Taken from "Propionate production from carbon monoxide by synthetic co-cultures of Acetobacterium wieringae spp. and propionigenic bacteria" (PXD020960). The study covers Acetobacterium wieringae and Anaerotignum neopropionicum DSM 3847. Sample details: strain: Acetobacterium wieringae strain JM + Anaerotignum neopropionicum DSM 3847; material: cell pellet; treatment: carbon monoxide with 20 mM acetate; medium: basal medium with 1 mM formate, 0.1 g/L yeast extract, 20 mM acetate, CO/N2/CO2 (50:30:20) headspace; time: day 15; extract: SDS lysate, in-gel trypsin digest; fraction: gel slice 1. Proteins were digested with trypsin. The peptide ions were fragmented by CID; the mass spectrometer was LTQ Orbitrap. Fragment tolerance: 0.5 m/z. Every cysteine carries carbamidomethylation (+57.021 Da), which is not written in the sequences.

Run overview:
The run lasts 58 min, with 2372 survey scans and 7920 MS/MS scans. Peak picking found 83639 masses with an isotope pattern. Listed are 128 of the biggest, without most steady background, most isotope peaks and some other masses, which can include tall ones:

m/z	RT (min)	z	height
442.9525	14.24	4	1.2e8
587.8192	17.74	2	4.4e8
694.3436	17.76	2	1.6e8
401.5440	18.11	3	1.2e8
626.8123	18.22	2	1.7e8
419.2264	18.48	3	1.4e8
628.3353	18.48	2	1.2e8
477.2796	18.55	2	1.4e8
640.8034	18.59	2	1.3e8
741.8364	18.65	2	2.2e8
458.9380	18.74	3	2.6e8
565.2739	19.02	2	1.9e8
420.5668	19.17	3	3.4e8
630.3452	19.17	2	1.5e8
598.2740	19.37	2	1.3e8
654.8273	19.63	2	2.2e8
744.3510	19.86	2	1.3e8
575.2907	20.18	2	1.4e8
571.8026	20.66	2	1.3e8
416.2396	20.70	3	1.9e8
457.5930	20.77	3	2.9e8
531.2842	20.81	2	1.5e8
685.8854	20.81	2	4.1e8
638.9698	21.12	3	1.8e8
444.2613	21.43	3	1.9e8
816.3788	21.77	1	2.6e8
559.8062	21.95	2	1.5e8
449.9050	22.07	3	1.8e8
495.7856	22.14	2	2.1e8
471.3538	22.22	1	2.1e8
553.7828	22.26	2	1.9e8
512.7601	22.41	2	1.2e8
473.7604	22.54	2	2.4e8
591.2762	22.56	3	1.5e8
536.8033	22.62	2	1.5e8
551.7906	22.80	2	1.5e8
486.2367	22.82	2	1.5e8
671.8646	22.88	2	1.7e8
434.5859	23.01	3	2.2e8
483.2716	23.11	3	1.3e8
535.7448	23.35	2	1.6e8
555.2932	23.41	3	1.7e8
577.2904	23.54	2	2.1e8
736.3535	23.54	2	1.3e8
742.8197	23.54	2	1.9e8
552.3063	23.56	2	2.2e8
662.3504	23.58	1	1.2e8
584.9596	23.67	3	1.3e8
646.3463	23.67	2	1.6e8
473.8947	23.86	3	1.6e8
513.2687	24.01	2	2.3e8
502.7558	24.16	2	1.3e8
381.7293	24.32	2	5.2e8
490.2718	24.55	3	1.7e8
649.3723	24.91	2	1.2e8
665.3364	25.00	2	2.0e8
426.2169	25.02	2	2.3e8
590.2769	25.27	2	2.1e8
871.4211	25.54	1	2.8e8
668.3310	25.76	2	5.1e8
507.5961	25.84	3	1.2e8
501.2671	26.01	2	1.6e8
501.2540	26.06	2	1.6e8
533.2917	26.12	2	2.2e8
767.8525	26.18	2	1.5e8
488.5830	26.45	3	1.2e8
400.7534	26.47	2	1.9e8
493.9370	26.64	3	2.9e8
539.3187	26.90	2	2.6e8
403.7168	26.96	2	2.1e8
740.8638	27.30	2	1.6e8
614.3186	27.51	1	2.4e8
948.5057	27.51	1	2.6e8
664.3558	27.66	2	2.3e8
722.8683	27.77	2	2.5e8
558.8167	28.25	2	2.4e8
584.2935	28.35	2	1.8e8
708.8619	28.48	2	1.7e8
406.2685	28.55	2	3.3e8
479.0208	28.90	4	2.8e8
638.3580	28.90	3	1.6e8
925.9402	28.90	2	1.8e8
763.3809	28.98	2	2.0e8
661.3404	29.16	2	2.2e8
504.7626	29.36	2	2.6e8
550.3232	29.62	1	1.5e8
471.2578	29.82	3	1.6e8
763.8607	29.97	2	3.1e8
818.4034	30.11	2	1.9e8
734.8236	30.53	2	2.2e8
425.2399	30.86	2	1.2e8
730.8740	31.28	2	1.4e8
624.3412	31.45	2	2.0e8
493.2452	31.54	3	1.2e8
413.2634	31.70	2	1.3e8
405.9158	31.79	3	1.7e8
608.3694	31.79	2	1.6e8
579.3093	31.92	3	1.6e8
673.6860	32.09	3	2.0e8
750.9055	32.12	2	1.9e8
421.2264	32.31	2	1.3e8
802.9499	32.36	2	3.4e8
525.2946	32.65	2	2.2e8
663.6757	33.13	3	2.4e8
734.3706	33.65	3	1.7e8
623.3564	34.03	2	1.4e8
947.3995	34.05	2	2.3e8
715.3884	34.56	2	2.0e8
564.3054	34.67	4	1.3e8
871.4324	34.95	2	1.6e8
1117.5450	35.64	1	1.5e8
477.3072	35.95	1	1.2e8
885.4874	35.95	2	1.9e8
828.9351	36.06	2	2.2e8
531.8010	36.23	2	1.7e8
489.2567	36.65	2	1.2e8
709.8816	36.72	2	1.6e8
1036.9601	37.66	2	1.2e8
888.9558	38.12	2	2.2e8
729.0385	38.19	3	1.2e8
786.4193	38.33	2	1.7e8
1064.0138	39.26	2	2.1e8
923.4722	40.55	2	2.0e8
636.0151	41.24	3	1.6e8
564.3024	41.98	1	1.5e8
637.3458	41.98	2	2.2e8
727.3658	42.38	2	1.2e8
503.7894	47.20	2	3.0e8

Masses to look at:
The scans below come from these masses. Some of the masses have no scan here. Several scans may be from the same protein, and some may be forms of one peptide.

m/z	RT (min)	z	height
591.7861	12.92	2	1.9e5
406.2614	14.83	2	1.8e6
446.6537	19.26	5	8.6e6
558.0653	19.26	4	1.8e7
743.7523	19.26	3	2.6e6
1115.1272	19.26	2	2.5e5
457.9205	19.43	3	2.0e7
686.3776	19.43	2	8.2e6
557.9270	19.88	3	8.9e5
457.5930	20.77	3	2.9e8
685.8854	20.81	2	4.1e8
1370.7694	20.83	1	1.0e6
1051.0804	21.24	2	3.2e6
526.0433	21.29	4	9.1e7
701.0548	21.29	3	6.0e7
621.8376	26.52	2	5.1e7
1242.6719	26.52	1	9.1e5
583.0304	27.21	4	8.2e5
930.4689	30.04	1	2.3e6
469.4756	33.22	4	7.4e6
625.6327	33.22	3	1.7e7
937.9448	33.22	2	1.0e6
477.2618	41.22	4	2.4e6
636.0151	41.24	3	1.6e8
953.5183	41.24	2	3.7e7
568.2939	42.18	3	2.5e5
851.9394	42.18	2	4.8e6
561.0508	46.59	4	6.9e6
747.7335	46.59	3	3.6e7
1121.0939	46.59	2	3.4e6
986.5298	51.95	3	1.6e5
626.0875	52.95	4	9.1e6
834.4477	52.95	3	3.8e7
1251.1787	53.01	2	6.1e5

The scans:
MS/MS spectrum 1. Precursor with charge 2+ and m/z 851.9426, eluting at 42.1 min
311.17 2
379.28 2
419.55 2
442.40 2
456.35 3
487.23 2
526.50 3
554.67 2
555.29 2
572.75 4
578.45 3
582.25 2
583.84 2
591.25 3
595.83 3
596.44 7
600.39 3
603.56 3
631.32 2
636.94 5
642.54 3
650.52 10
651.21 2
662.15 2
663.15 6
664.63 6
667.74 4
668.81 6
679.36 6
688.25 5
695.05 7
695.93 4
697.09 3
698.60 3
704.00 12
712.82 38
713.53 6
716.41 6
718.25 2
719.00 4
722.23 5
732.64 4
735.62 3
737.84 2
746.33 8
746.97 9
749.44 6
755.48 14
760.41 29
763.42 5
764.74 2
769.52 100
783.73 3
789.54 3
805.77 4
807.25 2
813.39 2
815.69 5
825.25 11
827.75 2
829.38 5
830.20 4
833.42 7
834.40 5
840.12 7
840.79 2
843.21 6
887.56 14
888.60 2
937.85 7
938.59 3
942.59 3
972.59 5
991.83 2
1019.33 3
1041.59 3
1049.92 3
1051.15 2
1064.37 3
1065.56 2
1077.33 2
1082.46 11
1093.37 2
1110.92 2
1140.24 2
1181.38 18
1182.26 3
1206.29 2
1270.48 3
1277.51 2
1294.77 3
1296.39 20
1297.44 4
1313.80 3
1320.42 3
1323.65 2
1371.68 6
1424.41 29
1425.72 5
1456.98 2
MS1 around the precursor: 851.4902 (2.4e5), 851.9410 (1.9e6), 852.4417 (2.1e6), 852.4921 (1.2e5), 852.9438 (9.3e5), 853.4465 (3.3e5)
Suggested sequence: IFATYTQEQVDKIF
Match confidence: very high
Protein: Aldehyde-alcohol dehydrogenase (adhE, A0A136WFY6, Anaerotignum neopropionicum)
Peak annotations:
| m/z | ion |
|---|---|
| 769.52 | b(13)²⁺ |
| 712.82 | b(12)²⁺ or y(12)-H2O²⁺ |
| 1424.41 | b(12) |
| 760.41 | b(13)-H2O²⁺ |
| 1296.39 | b(11) |
| 1181.38 | b(10) |
| 1082.46 | b(9) |
| 825.25 | b(7) |
| 1371.68 | y(11) |
| 749.44 | y(6) |
| 1297.44 | b(11) M+1 |
| 1182.26 | b(10) M+1 |
| 1270.48 | y(10) |
| 1064.37 | b(9)-H2O |
| 807.25 | b(7)-H2O |
| 1065.56 | b(9)-H2O M+1 |

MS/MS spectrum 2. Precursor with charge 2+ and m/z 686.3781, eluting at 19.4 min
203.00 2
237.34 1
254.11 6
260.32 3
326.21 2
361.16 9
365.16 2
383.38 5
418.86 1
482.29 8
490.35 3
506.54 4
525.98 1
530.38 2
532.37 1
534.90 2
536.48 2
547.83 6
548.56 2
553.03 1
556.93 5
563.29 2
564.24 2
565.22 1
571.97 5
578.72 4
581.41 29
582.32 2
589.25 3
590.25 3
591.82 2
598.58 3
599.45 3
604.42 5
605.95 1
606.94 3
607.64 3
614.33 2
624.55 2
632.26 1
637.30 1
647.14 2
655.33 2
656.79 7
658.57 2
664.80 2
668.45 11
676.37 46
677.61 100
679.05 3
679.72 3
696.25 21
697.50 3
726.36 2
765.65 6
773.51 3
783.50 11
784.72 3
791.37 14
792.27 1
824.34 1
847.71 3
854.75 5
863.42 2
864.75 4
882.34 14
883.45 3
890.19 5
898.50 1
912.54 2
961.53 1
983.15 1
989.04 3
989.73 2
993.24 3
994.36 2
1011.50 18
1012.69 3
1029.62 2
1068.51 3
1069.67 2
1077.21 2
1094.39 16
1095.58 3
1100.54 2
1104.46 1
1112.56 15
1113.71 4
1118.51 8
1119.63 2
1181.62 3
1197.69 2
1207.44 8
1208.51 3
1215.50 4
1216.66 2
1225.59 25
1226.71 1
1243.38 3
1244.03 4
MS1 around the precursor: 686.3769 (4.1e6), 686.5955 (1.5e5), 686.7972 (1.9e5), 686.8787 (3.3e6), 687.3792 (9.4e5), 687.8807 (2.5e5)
Suggested sequence: RPEVVN[Deamidated]SVETLK
Match confidence: very high
Protein: Aldehyde-alcohol dehydrogenase (adhE, A0A136WFY6, Anaerotignum neopropionicum)
Peak annotations:
| m/z | ion |
|---|---|
| 677.61 | parent-H2O²⁺ |
| 676.37 | y(6) |
| 581.41 | b(5) |
| 1225.59 | b(11) |
| 696.25 | b(6) |
| 1011.50 | b(9) |
| 1094.39 | b(10)-H2O |
| 1112.56 | b(10) |
| 791.37 | y(7) |
| 882.34 | b(8) |
| 783.50 | b(7) |
| 361.16 | y(3) |
| 482.29 | b(4) |
| 1118.51 | y(10) |
| 254.11 | b(2) |
| 1215.50 | y(11) |
| 1113.71 | b(10) M+1 |
| 1012.69 | b(9) M+1 |
| 883.45 | b(8) M+1 |
| 490.35 | y(4) |
| 589.25 | y(5) |
| 563.29 | b(5)-H2O |
| 365.16 | b(3)-H2O |
| 1216.66 | y(11) M+1 |
| 582.32 | b(5) M+1 |
| 1119.63 | y(10) M+1 |
| 1226.71 | b(11) M+1 |
| 792.27 | y(7) M+1 |

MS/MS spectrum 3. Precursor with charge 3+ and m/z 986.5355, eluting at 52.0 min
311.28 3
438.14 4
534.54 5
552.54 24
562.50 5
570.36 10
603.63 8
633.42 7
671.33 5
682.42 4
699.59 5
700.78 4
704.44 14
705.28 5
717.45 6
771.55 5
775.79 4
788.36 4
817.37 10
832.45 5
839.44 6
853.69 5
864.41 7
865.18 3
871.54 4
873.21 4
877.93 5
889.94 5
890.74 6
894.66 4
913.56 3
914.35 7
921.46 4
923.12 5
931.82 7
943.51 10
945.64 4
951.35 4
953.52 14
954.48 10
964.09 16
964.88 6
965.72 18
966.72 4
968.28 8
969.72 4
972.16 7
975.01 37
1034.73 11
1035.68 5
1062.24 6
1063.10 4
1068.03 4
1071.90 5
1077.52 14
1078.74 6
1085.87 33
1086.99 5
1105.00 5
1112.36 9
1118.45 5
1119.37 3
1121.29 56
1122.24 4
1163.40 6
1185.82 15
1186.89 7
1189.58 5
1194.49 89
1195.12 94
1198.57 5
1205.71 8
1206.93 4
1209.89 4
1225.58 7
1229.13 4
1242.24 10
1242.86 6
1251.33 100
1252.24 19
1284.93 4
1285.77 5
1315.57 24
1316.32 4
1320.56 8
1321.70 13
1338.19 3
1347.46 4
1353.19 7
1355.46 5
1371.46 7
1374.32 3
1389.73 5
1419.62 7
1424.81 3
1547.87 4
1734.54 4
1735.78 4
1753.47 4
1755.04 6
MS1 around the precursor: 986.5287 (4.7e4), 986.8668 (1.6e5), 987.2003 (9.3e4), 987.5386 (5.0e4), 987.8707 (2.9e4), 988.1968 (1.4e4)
Suggested sequence: EAQKIFATYTQEQVDKIFLAAATAATK
Match confidence: high
Protein: Aldehyde-alcohol dehydrogenase (adhE, A0A136WFY6, Anaerotignum neopropionicum)
Peak annotations:
| m/z | ion |
|---|---|
| 1251.33 | y(23)²⁺ |
| 1195.12 | y(22)²⁺ |
| 1121.29 | y(21)²⁺ |
| 1085.87 | y(20)²⁺ |
| 1315.57 | y(24)²⁺ |
| 1185.82 | y(22)-H2O²⁺ |
| 1077.52 | y(11) |
| 953.52 | y(18)²⁺ |
| 704.44 | y(8) |
| 1242.24 | y(23)-H2O²⁺ |
| 817.37 | y(9) |
| 943.51 | y(26)³⁺ |
| 570.36 | b(5) |
| 1112.36 | y(21)-H2O²⁺ or y(21)-NH3²⁺ |
| 1205.71 | y(12) |
| 1320.56 | y(13) or b(24)²⁺ |
| 1419.62 | y(14) |
| 633.42 | y(7) |
| 717.45 | b(6) |
| 1198.57 | b(21)²⁺ |
| 705.28 | y(8) M+1 |
| 1547.87 | y(15) |
| 788.36 | b(7) |

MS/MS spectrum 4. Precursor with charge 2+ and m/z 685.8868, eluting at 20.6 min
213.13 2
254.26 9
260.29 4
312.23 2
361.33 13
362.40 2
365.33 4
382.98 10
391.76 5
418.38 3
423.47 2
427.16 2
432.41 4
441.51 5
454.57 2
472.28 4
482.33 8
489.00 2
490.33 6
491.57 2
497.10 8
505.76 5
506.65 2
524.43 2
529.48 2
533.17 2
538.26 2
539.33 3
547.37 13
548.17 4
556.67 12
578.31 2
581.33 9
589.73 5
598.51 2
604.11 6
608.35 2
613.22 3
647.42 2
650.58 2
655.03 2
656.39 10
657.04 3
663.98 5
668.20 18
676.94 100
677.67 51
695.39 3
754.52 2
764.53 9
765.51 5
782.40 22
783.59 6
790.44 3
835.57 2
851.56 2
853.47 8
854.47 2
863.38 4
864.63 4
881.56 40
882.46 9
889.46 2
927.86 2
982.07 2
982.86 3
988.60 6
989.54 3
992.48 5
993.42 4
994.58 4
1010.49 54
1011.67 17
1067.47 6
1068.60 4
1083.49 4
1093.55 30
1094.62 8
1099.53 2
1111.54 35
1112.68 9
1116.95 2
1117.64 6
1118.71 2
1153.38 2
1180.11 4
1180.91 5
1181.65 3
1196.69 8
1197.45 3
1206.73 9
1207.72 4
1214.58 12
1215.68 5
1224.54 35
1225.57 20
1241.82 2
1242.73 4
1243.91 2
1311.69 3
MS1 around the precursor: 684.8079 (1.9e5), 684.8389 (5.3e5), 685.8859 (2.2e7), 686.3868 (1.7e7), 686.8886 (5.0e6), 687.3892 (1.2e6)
Against scan 2, the neutral mass is about 0.98 Da lighter. The peaks in common include scan 2's b(2), b(4), b(5), y(3) and y(4).
Suggested sequence: RPEVVNSVETLK
Match confidence: very high
Protein: Aldehyde-alcohol dehydrogenase (adhE, A0A136WFY6, Anaerotignum neopropionicum)
Peak annotations:
| m/z | ion |
|---|---|
| 676.94 | parent-H2O²⁺ |
| 1010.49 | b(9) |
| 677.67 | parent-NH3²⁺ |
| 881.56 | b(8) |
| 1224.54 | b(11) |
| 1111.54 | b(10) |
| 1093.55 | b(10)-H2O |
| 782.40 | b(7) |
| 1225.57 | b(11) M+1 |
| 1011.67 | b(9) M+1 |
| 361.33 | y(3) |
| 1214.58 | y(11) |
| 382.98 | b(3) or b(7)-H2O²⁺ |
| 254.26 | b(2) |
| 581.33 | b(5) |
| 882.46 | b(8) M+1 |
| 764.53 | b(7)-H2O |
| 1112.68 | b(10) M+1 |
| 1206.73 | b(11)-H2O |
| 1196.69 | y(11)-H2O or a(11) |
| 853.47 | a(8) |
| 482.33 | b(4) |
| 988.60 | y(9) |
| 783.59 | b(7) M+1 |
| 1117.64 | y(10) |
| 490.33 | y(4) |
| 1215.68 | y(11) M+1 |
| 992.48 | b(9)-H2O |
| 260.29 | y(2) |
| 863.38 | b(8)-H2O |
| 472.28 | y(4)-H2O |
| 989.54 | y(9) M+1 |
| 695.39 | b(6) |
| 790.44 | y(7) |
| 889.46 | y(8) |
| 1118.71 | y(10) M+1 |
| 362.40 | y(3) M+1 |

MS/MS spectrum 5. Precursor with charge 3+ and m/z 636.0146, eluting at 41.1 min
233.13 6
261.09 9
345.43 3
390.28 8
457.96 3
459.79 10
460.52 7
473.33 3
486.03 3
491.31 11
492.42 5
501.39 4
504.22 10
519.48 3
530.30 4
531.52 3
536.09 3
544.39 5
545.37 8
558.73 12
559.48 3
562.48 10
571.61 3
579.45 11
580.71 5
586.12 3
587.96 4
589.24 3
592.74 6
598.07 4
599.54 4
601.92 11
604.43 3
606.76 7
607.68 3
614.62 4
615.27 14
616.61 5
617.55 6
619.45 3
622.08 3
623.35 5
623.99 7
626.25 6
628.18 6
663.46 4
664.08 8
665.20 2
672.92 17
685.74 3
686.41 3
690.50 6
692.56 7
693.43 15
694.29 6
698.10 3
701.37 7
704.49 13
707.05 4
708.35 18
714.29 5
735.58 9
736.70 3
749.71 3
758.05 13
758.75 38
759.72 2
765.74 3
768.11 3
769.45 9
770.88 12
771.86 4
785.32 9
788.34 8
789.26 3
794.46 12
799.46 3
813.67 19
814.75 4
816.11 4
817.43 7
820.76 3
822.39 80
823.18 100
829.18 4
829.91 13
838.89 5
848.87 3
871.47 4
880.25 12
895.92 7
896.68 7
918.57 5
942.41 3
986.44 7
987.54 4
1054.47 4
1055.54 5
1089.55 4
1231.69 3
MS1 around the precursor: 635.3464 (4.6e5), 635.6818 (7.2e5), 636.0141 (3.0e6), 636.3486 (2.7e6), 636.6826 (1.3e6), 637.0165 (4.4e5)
Suggested sequence: TQEQVDKIFLAAATAATK
Match confidence: very high
Protein: Aldehyde-alcohol dehydrogenase (adhE, A0A136WFY6, Anaerotignum neopropionicum)
Peak annotations:
| m/z | ion |
|---|---|
| 758.75 | b(14)²⁺ |
| 708.35 | b(13)²⁺ |
| 672.92 | b(12)²⁺ |
| 829.91 | b(16)²⁺ or y(16)-H2O²⁺ |
| 704.49 | y(8) |
| 794.46 | b(15)²⁺ |
| 491.31 | y(5) |
| 601.92 | b(10)²⁺ |
| 562.48 | y(6) |
| 390.28 | y(4) |
| 701.37 | b(6) |
| 492.42 | y(5) M+1 |
| 1089.55 | b(9) |

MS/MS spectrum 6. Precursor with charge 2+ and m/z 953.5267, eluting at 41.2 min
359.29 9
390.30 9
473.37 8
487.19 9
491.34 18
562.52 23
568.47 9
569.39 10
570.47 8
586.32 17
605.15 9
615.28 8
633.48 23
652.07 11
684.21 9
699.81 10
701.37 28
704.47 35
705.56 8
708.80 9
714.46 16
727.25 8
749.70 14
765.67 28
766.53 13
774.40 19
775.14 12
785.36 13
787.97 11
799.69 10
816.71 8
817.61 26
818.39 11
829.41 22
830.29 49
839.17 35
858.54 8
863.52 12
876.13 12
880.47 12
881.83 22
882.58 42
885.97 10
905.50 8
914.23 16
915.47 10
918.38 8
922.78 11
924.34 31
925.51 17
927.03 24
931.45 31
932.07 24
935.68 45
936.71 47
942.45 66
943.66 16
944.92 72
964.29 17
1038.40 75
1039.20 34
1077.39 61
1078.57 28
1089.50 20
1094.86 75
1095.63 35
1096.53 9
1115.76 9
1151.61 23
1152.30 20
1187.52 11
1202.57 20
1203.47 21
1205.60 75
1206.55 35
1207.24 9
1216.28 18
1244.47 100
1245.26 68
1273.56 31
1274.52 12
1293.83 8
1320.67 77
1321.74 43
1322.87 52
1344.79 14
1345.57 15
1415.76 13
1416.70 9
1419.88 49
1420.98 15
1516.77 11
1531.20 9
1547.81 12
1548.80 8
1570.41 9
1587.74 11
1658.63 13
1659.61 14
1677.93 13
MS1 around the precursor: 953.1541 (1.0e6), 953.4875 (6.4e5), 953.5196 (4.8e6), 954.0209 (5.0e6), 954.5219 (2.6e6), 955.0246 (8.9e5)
Same neutral mass as scan 5, at another charge and at about the same time. Recurring here: scan 5's b(6), b(9), y(4), y(5) and y(8).
Suggested sequence: TQEQVDKIFLAAATAATK
Match confidence: high
Protein: Aldehyde-alcohol dehydrogenase (adhE, A0A136WFY6, Anaerotignum neopropionicum)
Peak annotations:
| m/z | ion |
|---|---|
| 1320.67 | y(13) |
| 1205.60 | y(12) |
| 942.45 | b(8) |
| 1077.39 | y(11) |
| 1419.88 | y(14) |
| 1321.74 | y(13) M+1 |
| 1206.55 | y(12) M+1 |
| 839.17 | y(16)²⁺ |
| 704.47 | y(8) |
| 1273.56 | b(11) |
| 924.34 | b(8)-H2O |
| 701.37 | b(6) |
| 1078.57 | y(11) M+1 |
| 817.61 | y(9) |
| 633.48 | y(7) |
| 829.41 | b(7) |
| 1089.50 | b(9) |
| 1202.57 | b(10) |
| 774.40 | y(15)²⁺ |
| 491.34 | y(5) |
| 964.29 | y(10) |
| 586.32 | b(5) |
| 1420.98 | y(14) M+1 |
| 1344.79 | b(12) |
| 1415.76 | b(13) |
| 1274.52 | b(11) M+1 |
| 1547.81 | y(15) |
| 1587.74 | b(15) |
| 1516.77 | b(14) |
| 359.29 | b(3) |
| 487.19 | b(4) |
| 390.30 | y(4) |
| 1416.70 | b(13) M+1 |
| 684.21 | b(6)-NH3 |
| 615.28 | y(7)-H2O |
| 705.56 | y(8) M+1 |
| 1548.80 | y(15) M+1 |

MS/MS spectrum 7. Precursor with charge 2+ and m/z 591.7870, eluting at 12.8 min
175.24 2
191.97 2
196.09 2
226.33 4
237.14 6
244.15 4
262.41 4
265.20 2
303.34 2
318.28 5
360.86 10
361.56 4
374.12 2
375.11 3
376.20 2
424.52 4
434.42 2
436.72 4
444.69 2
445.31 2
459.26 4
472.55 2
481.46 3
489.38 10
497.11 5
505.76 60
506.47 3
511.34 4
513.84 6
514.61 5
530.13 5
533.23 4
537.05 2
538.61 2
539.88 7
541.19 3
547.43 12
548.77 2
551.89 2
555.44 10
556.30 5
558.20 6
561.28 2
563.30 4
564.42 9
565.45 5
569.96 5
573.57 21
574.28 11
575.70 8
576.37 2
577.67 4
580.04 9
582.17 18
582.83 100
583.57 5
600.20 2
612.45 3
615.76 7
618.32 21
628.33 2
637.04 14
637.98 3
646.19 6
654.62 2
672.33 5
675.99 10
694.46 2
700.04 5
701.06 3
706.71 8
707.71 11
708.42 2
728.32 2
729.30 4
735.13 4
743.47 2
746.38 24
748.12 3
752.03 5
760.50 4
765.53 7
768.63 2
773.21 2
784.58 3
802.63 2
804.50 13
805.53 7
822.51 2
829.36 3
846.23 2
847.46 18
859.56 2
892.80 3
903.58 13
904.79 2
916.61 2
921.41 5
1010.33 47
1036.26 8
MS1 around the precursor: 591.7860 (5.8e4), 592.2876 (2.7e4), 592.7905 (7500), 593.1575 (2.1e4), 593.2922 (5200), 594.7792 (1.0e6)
Suggested sequence: ATYTQEQVDK
Match confidence: very high
Protein: Aldehyde-alcohol dehydrogenase (adhE, A0A136WFY6, Anaerotignum neopropionicum)
Peak annotations:
| m/z | ion |
|---|---|
| 582.83 | parent-H2O²⁺ |
| 505.76 | y(8)²⁺ |
| 1010.33 | y(8) |
| 746.38 | y(6) |
| 618.32 | y(5) |
| 847.46 | y(7) |
| 903.58 | b(8)-H2O |
| 804.50 | b(7)-H2O |
| 547.43 | y(9)-H2O²⁺ or b(5)-H2O |
| 489.38 | y(4) |
| 805.53 | b(7)-H2O M+1 |
| 318.28 | b(3)-H2O |
| 921.41 | b(8) |
| 244.15 | y(2)-H2O |
| 829.36 | y(7)-H2O |
| 694.46 | b(6) |
| 822.51 | b(7) |

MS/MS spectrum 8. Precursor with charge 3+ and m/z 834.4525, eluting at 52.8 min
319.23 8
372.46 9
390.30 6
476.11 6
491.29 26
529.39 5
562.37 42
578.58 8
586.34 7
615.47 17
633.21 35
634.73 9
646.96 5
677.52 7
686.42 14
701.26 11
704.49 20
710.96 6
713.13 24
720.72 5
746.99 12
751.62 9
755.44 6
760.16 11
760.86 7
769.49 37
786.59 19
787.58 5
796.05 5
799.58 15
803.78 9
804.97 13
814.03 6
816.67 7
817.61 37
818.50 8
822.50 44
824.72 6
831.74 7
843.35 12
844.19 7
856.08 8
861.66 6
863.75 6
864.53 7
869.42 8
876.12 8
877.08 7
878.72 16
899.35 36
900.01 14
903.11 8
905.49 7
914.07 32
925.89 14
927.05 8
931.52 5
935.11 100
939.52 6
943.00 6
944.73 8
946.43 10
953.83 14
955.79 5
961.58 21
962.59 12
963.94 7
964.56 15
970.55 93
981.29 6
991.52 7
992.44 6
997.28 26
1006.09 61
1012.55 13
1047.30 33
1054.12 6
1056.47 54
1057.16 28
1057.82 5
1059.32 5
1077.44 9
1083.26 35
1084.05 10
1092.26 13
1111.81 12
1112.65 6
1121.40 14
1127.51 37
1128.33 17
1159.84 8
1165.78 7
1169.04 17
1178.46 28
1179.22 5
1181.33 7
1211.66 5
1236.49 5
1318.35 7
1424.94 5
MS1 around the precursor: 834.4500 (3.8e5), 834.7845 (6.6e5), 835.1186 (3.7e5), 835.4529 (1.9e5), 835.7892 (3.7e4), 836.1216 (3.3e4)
Compared with scan 3, this peptide measures about 456.25 Da lighter. Recurring here: scan 3's y(7), y(8), y(9), y(18)²⁺ and y(21)²⁺. Shifted by that mass, divided by the ion's charge: that scan's b(21)²⁺ to 970.55 (b(17)²⁺ here).
Suggested sequence: IFATYTQEQVDKIFLAAATAATK
Match confidence: very high
Protein: Aldehyde-alcohol dehydrogenase (adhE, A0A136WFY6, Anaerotignum neopropionicum)
Peak annotations:
| m/z | ion |
|---|---|
| 935.11 | b(16)²⁺ |
| 970.55 | b(17)²⁺ |
| 1006.09 | b(18)²⁺ |
| 1056.47 | b(19)²⁺ |
| 562.37 | y(6) |
| 817.61 | y(9) |
| 769.49 | b(13)²⁺ |
| 1127.51 | b(21)²⁺ |
| 899.35 | b(15)²⁺ |
| 633.21 | y(7) |
| 1083.26 | b(20)-H2O²⁺ |
| 1178.46 | b(22)²⁺ |
| 491.29 | y(5) |
| 997.28 | b(18)-H2O²⁺ |
| 713.13 | b(12)²⁺ |
| 961.58 | b(17)-H2O²⁺ |
| 704.49 | y(8) |
| 615.47 | y(7)-H2O |
| 964.56 | y(10) |
| 799.58 | y(9)-H2O |
| 1121.40 | y(21)²⁺ |
| 686.42 | y(8)-H2O |
| 953.83 | y(18)²⁺ |
| 1092.26 | b(20)²⁺ |
| 843.35 | b(14)²⁺ |
| 903.11 | y(17)²⁺ |
| 818.50 | y(9) M+1 |
| 319.23 | y(3) |
| 390.30 | y(4) |
| 1424.94 | b(12) |

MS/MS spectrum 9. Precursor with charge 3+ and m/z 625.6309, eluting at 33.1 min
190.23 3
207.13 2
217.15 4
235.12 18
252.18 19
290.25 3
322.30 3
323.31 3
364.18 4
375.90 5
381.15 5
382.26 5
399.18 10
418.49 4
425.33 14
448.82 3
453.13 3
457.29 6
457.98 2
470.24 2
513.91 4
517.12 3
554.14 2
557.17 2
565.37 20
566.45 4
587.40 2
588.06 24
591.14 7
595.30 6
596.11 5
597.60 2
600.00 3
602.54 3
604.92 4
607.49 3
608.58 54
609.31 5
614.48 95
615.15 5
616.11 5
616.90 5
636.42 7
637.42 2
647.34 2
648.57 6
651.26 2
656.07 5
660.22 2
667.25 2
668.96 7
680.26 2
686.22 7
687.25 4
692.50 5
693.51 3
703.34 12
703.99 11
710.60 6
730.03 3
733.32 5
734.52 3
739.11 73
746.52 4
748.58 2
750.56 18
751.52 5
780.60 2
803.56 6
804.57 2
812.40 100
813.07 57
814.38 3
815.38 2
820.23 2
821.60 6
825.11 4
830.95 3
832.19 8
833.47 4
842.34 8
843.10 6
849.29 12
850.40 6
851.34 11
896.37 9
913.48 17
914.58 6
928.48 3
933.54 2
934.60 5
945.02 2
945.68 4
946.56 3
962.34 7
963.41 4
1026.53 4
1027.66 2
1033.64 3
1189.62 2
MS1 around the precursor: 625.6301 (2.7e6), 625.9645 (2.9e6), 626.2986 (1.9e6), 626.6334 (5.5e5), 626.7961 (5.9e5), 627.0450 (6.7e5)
Suggested sequence: NHFASEYIYNAFKDR
Match confidence: very high
Protein: Aldehyde-alcohol dehydrogenase (adhE, A0A136WFY6, Anaerotignum neopropionicum)
Peak annotations:
| m/z | ion |
|---|---|
| 812.40 | y(13)²⁺ |
| 739.11 | y(12)²⁺ |
| 588.06 | y(14)³⁺ |
| 565.37 | y(4) |
| 252.18 | b(2) |
| 235.12 | b(2)-NH3 |
| 750.56 | y(6) |
| 913.48 | y(7) |
| 425.33 | b(7)²⁺ |
| 849.29 | b(7) |
| 703.34 | y(11)²⁺ |
| 851.34 | b(14)²⁺ |
| 399.18 | b(3) |
| 896.37 | y(7)-NH3 |
| 842.34 | b(14)-H2O²⁺ or b(14)-NH3²⁺ |
| 686.22 | b(6) |
| 636.42 | y(5) |
| 914.58 | y(7) M+1 |
| 457.29 | y(7)²⁺ |
| 595.30 | y(9)²⁺ |
| 850.40 | b(7) M+1 |
| 751.52 | y(6) M+1 |
| 381.15 | b(3)-H2O |
| 566.45 | y(4) M+1 |
| 1026.53 | y(8) |
| 513.91 | y(8)²⁺ |
| 290.25 | y(2) |
| 1189.62 | y(9) |
| 1027.66 | y(8) M+1 |
| 637.42 | y(5) M+1 |
| 470.24 | b(4) |

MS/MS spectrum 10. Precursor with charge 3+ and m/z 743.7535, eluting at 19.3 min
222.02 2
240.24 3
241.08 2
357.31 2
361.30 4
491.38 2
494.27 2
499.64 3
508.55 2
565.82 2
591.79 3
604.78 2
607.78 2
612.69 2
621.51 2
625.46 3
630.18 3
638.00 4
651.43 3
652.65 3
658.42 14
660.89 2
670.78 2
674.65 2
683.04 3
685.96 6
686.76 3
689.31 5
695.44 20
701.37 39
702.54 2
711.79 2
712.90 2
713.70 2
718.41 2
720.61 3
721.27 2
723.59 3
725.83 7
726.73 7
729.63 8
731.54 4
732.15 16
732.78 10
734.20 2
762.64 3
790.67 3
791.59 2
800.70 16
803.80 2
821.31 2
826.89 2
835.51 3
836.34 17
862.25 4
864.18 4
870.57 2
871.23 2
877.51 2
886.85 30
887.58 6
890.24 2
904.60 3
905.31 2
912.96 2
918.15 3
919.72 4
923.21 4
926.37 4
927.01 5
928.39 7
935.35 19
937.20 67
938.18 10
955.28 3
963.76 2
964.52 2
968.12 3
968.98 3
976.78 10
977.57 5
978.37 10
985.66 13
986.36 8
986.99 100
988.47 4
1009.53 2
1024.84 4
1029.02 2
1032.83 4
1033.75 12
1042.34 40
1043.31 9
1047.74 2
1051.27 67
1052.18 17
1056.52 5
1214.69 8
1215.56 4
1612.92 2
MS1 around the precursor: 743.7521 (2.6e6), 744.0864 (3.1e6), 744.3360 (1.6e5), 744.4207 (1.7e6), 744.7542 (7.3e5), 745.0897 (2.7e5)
Compared with scan 4, the neutral mass is about 858.48 Da heavier. Shared peaks include scan 4's y(3), y(9) and y(11).
Suggested sequence: KEVTTATKRPEVVNSVETLK
Match confidence: very high
Protein: Aldehyde-alcohol dehydrogenase (adhE, A0A136WFY6, Anaerotignum neopropionicum)
Peak annotations:
| m/z | ion |
|---|---|
| 986.99 | y(18)²⁺ |
| 937.20 | y(17)²⁺ |
| 1051.27 | y(19)²⁺ |
| 1042.34 | b(19)²⁺ |
| 701.37 | y(19)³⁺ |
| 886.85 | y(16)²⁺ |
| 935.35 | b(17)²⁺ |
| 836.34 | y(15)²⁺ |
| 800.70 | y(14)²⁺ |
| 658.42 | y(6)-H2O or y(18)³⁺ |
| 985.66 | b(18)²⁺ |
| 978.37 | y(18)-NH3²⁺ |
| 976.78 | b(18)-H2O²⁺ |
| 1214.69 | y(11) |
| 685.96 | y(12)²⁺ |
| 361.30 | y(3) |
| 731.54 | b(7) |
| 1215.56 | y(11) M+1 |
| 988.47 | y(9) |
| 720.61 | b(13)²⁺ |
| 621.51 | b(11)²⁺ |
| 870.57 | b(16)²⁺ |
| 357.31 | b(3) |

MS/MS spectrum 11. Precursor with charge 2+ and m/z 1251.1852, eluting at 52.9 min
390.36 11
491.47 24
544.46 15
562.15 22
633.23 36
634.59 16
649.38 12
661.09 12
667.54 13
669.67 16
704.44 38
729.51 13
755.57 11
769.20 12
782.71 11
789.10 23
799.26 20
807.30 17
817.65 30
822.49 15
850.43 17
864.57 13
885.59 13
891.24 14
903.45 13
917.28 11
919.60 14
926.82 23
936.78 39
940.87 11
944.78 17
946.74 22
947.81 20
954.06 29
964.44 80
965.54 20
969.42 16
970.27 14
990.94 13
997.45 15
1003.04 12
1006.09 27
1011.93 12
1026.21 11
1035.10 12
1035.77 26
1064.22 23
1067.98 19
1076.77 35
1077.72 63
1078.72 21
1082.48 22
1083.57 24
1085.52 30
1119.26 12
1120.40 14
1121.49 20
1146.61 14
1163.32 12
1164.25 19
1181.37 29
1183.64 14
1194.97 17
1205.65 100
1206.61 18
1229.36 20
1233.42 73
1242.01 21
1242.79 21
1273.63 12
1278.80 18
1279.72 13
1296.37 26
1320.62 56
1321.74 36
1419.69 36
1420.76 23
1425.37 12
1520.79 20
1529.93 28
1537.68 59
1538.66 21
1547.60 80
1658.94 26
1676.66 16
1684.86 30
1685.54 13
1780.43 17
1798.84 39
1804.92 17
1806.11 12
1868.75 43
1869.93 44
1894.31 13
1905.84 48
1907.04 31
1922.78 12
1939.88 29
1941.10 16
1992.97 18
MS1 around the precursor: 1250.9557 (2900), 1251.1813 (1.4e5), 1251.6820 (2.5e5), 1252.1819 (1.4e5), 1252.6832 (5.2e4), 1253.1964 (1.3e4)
Same neutral mass as scan 8, at another charge and at about the same time. Shared peaks include scan 8's y(4), y(6), y(7), y(8), y(9) and y(10).
Suggested sequence: IFATYTQEQVDKIFLAAATAATK
Match confidence: high
Protein: Aldehyde-alcohol dehydrogenase (adhE, A0A136WFY6, Anaerotignum neopropionicum)
Peak annotations:
| m/z | ion |
|---|---|
| 1205.65 | y(12) |
| 1547.60 | y(15) |
| 964.44 | y(10) |
| 1077.72 | y(11) |
| 1537.68 | b(13) |
| 1320.62 | y(13) |
| 1905.84 | y(18) |
| 1869.93 | b(16) M+1 |
| 1868.75 | b(16) |
| 704.44 | y(8) |
| 633.23 | y(7) |
| 1419.69 | y(14) |
| 1321.74 | y(13) M+1 |
| 1907.04 | y(18) M+1 |
| 817.65 | y(9) |
| 1085.52 | y(20)²⁺ |
| 1684.86 | b(14) |
| 1181.37 | b(10) |
| 1939.88 | b(17) |
| 1296.37 | b(11) |
| 1420.76 | y(14) M+1 |
| 562.15 | y(6) |
| 1082.48 | b(9) |
| 1538.66 | b(13) M+1 |
| 1242.01 | parent-H2O²⁺ |
| 1078.72 | y(11) M+1 |
| 799.26 | y(9)-H2O |
| 965.54 | y(10) M+1 |
| 1206.61 | y(12) M+1 |
| 1992.97 | b(18)-H2O |
| 1804.92 | y(17) |
| 807.30 | b(7)-H2O |
| 1676.66 | y(16) |
| 1806.11 | y(17) M+1 |
| 1035.10 | y(19)²⁺ |
| 1163.32 | b(10)-H2O |
| 1922.78 | b(17)-NH3 |
| 390.36 | y(4) |

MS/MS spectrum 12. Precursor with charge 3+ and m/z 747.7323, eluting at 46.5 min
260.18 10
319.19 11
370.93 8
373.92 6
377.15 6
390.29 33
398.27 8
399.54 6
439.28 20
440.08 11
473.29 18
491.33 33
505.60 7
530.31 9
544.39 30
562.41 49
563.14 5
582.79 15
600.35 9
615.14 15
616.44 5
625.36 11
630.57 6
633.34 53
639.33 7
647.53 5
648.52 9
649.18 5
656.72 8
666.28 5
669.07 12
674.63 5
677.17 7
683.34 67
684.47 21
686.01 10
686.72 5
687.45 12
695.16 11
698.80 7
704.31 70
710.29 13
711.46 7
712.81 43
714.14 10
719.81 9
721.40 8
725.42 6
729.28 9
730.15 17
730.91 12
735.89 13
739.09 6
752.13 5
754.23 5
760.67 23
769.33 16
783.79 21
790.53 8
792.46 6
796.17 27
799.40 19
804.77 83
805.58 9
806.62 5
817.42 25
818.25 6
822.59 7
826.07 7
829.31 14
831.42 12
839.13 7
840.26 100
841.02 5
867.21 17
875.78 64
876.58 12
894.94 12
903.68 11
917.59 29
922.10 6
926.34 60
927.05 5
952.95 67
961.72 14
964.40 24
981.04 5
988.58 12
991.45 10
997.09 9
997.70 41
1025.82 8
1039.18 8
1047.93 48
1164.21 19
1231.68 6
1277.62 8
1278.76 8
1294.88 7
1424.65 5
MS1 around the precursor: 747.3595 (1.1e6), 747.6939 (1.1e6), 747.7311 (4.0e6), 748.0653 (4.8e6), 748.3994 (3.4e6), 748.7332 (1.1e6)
Against scan 8, this peptide measures about 260.16 Da lighter. The peaks in common include that scan's y(3), y(4), y(5), y(6), y(7), y(8), y(9) and y(10). Shifted by that mass, divided by the ion's charge: scan 8's b(12)²⁺ to 582.79 (b(10)²⁺ here), b(13)²⁺ to 639.33 (b(11)²⁺ here), b(14)²⁺ to 712.81 (b(12)²⁺ here), b(15)²⁺ to 769.33 (b(13)²⁺ here), b(16)²⁺ to 804.77 (b(14)²⁺ here).
Suggested sequence: ATYTQEQVDKIFLAAATAATK
Match confidence: very high
Protein: Aldehyde-alcohol dehydrogenase (adhE, A0A136WFY6, Anaerotignum neopropionicum)
Peak annotations:
| m/z | ion |
|---|---|
| 840.26 | b(15)²⁺ |
| 804.77 | b(14)²⁺ |
| 704.31 | y(8) |
| 875.78 | b(16)²⁺ |
| 926.34 | b(17)²⁺ |
| 633.34 | y(7) |
| 562.41 | y(6) |
| 1047.93 | b(20)²⁺ |
| 712.81 | b(12)²⁺ |
| 997.70 | b(19)²⁺ |
| 390.29 | y(4) |
| 491.33 | y(5) |
| 917.59 | b(17)-H2O²⁺ |
| 817.42 | y(9) |
| 964.40 | y(10) |
| 799.40 | y(9)-H2O |
| 473.29 | y(5)-H2O |
| 769.33 | b(13)²⁺ |
| 582.79 | b(10)²⁺ |
| 710.29 | y(14)²⁺ |
| 831.42 | b(15)-H2O²⁺ |
| 988.58 | b(19)-H2O²⁺ |
| 319.19 | y(3) |
| 1277.62 | b(11) |
| 1039.18 | b(20)-H2O²⁺ |
| 639.33 | b(11)²⁺ |
| 677.17 | b(6)-NH3 |
| 839.13 | y(16)²⁺ |
| 818.25 | y(9) M+1 |
| 1424.65 | b(12) |
| 666.28 | a(6) |

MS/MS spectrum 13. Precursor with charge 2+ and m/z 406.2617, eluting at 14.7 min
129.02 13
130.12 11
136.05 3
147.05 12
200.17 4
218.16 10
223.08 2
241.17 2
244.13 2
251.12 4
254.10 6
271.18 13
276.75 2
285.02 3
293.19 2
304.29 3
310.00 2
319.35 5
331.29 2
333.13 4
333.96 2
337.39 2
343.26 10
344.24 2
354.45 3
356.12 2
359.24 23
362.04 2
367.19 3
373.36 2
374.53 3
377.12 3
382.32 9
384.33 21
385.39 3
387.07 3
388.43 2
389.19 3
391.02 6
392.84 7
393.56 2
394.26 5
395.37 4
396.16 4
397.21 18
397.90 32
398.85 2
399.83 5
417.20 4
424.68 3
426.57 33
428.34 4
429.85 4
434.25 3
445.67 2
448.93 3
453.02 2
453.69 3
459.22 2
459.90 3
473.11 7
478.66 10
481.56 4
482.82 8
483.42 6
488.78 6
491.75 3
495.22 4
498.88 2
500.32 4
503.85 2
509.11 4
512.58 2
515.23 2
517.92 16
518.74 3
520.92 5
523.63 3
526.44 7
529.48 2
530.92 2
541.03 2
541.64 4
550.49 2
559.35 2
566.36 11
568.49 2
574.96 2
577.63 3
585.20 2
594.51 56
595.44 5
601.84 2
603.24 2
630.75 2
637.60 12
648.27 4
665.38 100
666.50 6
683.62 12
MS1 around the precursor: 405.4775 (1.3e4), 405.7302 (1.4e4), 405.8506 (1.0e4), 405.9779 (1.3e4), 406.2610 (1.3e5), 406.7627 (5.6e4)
Suggested sequence: NRIPLAK
Match confidence: moderate
Protein: Aldehyde-alcohol dehydrogenase (adhE, A0A136WFY6, Anaerotignum neopropionicum), if the peptide is right
Peak annotations:
| m/z | ion |
|---|---|
| 665.38 | b(6) |
| 594.51 | b(5) |
| 384.33 | b(3) |
| 397.21 | parent-H2O²⁺ |
| 129.02 | y(1)-H2O |
| 271.18 | b(2) |
| 147.05 | y(1) |
| 566.36 | a(5) |
| 218.16 | y(2) |
| 254.10 | b(2)-NH3 |
| 666.50 | b(6) M+1 |
| 595.44 | b(5) M+1 |
| 428.34 | y(4) |
| 385.39 | b(3) M+1 |
| 367.19 | b(3)-NH3 |
| 331.29 | y(3) |

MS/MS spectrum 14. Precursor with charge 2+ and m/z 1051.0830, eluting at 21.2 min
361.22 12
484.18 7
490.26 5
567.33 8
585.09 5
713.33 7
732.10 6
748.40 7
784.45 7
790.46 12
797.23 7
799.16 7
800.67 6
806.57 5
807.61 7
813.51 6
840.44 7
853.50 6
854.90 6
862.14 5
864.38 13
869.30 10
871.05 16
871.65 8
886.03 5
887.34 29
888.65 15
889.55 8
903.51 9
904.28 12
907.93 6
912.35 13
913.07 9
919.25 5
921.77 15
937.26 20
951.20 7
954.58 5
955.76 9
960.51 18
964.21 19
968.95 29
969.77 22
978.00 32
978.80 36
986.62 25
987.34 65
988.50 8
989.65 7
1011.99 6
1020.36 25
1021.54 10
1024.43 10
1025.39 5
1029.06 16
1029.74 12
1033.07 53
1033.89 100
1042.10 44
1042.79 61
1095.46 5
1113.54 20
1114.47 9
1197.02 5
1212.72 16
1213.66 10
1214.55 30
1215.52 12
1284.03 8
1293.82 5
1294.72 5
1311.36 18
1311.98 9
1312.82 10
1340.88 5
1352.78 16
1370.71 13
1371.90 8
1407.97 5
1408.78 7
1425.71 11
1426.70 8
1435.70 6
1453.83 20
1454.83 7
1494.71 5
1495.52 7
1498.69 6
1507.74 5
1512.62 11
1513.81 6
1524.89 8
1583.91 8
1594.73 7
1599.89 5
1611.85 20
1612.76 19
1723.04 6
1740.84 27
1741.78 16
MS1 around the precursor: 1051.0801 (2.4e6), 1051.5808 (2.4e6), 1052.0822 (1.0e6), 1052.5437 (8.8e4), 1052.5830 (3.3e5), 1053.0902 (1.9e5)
Relative to scan 10, this peptide measures about 128.09 Da lighter. The peaks in common include that scan's y(3), y(11) and y(18)²⁺. Shifted by that mass, divided by the ion's charge: scan 10's b(17)²⁺ to 871.05 (b(16)²⁺ here), b(19)²⁺ to 978.00 (b(18)²⁺ here).
Suggested sequence: EVTTATKRPEVVNSVETLK
Match confidence: very high
Protein: Aldehyde-alcohol dehydrogenase (adhE, A0A136WFY6, Anaerotignum neopropionicum)
Peak annotations:
| m/z | ion |
|---|---|
| 1042.10 | parent-H2O²⁺ |
| 978.00 | b(18)²⁺ |
| 1214.55 | y(11) |
| 887.34 | b(8) |
| 1740.84 | b(16) |
| 986.62 | y(18)²⁺ |
| 1611.85 | b(15) |
| 1113.54 | b(10) |
| 1612.76 | b(15) M+1 |
| 871.05 | b(16)²⁺ |
| 1741.78 | b(16) M+1 |
| 1212.72 | b(11) |
| 1370.71 | y(12) |
| 1215.52 | y(11) M+1 |
| 790.46 | y(7) |
| 361.22 | y(3) |
| 1512.62 | b(14) |
| 1425.71 | b(13) |
| 1213.66 | b(11) M+1 |
| 1114.47 | b(10) M+1 |
| 1371.90 | y(12) M+1 |
| 1426.70 | b(13) M+1 |
| 713.33 | b(7)-H2O |
| 1594.73 | b(15)-NH3 |
| 1408.78 | b(13)-NH3 |
| 484.18 | b(5)-H2O |
| 1498.69 | y(13) |
| 1513.81 | b(14) M+1 |
| 585.09 | b(6)-H2O |
| 1294.72 | b(12)-NH3 |
| 1599.89 | y(14) |
| 1095.46 | b(10)-H2O |
| 1494.71 | b(14)-H2O |
| 490.26 | y(4) |

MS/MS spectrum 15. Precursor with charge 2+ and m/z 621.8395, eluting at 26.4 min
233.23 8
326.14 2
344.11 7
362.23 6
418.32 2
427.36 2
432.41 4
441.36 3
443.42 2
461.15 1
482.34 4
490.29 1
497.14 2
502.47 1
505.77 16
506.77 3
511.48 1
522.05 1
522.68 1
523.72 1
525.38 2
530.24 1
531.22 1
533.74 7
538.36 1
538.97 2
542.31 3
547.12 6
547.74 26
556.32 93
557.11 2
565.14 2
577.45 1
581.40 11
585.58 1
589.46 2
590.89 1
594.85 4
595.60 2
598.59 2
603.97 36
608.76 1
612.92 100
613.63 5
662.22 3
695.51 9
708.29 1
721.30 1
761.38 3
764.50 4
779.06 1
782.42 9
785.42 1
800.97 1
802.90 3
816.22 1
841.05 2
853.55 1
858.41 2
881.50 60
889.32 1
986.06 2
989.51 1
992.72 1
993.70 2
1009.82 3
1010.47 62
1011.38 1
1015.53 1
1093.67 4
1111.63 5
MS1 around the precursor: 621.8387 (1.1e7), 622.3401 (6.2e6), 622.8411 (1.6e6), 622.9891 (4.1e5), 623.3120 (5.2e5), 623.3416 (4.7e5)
Against scan 4, this peptide measures about 128.09 Da lighter. Recurring here: scan 4's b(4), b(5), b(6), b(7), b(8), b(9) and b(10). Moved by the same mass: scan 4's y(3) to 233.23 (y(2) here), y(4) to 362.23 (y(3) here), y(8) to 761.38 (y(7) here).
Suggested sequence: RPEVVNSVETL
Match confidence: very high
Protein: Aldehyde-alcohol dehydrogenase (adhE, A0A136WFY6, Anaerotignum neopropionicum)
Peak annotations:
| m/z | ion |
|---|---|
| 612.92 | parent-H2O²⁺ |
| 556.32 | b(10)²⁺ |
| 1010.47 | b(9) |
| 881.50 | b(8) |
| 505.77 | b(9)²⁺ |
| 581.40 | b(5) |
| 695.51 | b(6) |
| 782.42 | b(7) |
| 233.23 | y(2) |
| 362.23 | y(3) |
| 1111.63 | b(10) |
| 482.34 | b(4) |
| 764.50 | b(7)-H2O |
| 1093.67 | b(10)-H2O |
| 441.36 | b(8)²⁺ |
| 761.38 | y(7) |
| 443.42 | y(4)-H2O |
| 1011.38 | b(9) M+1 |

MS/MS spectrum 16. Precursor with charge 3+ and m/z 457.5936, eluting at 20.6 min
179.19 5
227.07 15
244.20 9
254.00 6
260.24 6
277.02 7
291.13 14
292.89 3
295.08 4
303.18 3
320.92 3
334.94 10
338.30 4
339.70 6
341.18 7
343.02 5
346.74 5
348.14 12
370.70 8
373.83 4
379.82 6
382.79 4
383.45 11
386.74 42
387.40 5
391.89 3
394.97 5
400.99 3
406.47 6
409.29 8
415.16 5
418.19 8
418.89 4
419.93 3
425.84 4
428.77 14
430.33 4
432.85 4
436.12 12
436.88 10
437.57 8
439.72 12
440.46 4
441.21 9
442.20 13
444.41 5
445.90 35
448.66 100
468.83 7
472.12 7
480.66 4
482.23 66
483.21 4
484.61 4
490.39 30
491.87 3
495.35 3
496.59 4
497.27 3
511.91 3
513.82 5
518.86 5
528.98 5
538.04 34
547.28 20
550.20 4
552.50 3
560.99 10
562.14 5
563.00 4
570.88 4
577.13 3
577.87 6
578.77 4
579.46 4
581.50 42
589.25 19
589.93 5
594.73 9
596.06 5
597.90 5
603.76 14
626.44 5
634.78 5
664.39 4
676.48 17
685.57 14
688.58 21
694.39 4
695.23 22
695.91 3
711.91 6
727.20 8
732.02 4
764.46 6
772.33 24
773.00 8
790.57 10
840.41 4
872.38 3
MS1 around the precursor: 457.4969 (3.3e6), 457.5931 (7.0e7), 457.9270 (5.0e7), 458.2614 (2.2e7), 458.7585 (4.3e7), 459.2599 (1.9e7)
The same neutral mass as scan 4, at another charge and at about the same time. The peaks in common include scan 4's b(4), b(5), y(2), y(4) and y(7).
Suggested sequence: RPEVVNSVETLK
Match confidence: very high
Protein: Aldehyde-alcohol dehydrogenase (adhE, A0A136WFY6, Anaerotignum neopropionicum)
Peak annotations:
| m/z | ion |
|---|---|
| 482.23 | b(4) |
| 581.50 | b(5) |
| 490.39 | y(4) |
| 589.25 | y(5) |
| 676.48 | y(6) |
| 348.14 | b(6)²⁺ |
| 790.57 | y(7) |
| 441.21 | b(8)²⁺ |
| 260.24 | y(2) |
| 483.21 | b(4) M+1 |

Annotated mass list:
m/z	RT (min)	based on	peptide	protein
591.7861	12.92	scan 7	ATYTQEQVDK	adhE
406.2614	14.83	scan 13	NRIPLAK (uncertain)	adhE, if the peptide is right
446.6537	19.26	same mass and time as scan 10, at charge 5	KEVTTATKRPEVVNSVETLK	adhE
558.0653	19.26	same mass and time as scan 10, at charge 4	KEVTTATKRPEVVNSVETLK	adhE
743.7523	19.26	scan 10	KEVTTATKRPEVVNSVETLK	adhE
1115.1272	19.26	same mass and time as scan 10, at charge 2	KEVTTATKRPEVVNSVETLK	adhE
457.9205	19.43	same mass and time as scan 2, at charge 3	RPEVVN[Deamidated]SVETLK	adhE
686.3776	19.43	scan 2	RPEVVN[Deamidated]SVETLK	adhE
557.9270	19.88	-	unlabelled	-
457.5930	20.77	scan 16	RPEVVNSVETLK	adhE
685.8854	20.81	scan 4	RPEVVNSVETLK	adhE
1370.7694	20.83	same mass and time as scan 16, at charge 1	RPEVVNSVETLK	adhE
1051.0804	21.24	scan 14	EVTTATKRPEVVNSVETLK	adhE
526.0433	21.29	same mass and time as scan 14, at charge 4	EVTTATKRPEVVNSVETLK	adhE
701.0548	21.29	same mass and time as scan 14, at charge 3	EVTTATKRPEVVNSVETLK	adhE
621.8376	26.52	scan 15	RPEVVNSVETL	adhE
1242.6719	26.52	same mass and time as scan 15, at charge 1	RPEVVNSVETL	adhE
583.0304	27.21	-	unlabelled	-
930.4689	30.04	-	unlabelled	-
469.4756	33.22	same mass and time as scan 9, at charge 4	NHFASEYIYNAFKDR	adhE
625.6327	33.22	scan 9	NHFASEYIYNAFKDR	adhE
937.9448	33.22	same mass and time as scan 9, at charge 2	NHFASEYIYNAFKDR	adhE
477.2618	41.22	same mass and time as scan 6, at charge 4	TQEQVDKIFLAAATAATK	adhE
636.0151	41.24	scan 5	TQEQVDKIFLAAATAATK	adhE
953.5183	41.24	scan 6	TQEQVDKIFLAAATAATK	adhE
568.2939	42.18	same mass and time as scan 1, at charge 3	IFATYTQEQVDKIF	adhE
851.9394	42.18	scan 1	IFATYTQEQVDKIF	adhE
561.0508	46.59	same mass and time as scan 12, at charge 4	ATYTQEQVDKIFLAAATAATK	adhE
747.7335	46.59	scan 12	ATYTQEQVDKIFLAAATAATK	adhE
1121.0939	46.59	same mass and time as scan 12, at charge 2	ATYTQEQVDKIFLAAATAATK	adhE
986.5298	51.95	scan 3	EAQKIFATYTQEQVDKIFLAAATAATK	adhE
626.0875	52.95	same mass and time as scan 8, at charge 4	IFATYTQEQVDKIFLAAATAATK	adhE
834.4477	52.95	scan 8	IFATYTQEQVDKIFLAAATAATK	adhE
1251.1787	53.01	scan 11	IFATYTQEQVDKIFLAAATAATK	adhE

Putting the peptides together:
- Scans 1, 2, 3, 4, 5, 6, 7, 8, 9, 10, 11, 12, 14, 15 and 16: 11 peptides of Aldehyde-alcohol dehydrogenase (adhE, A0A136WFY6, Anaerotignum neopropionicum). These scans cover residues 7-26, 34-60 and 85-99 of its 880 residues. Scan 13 may belong here too.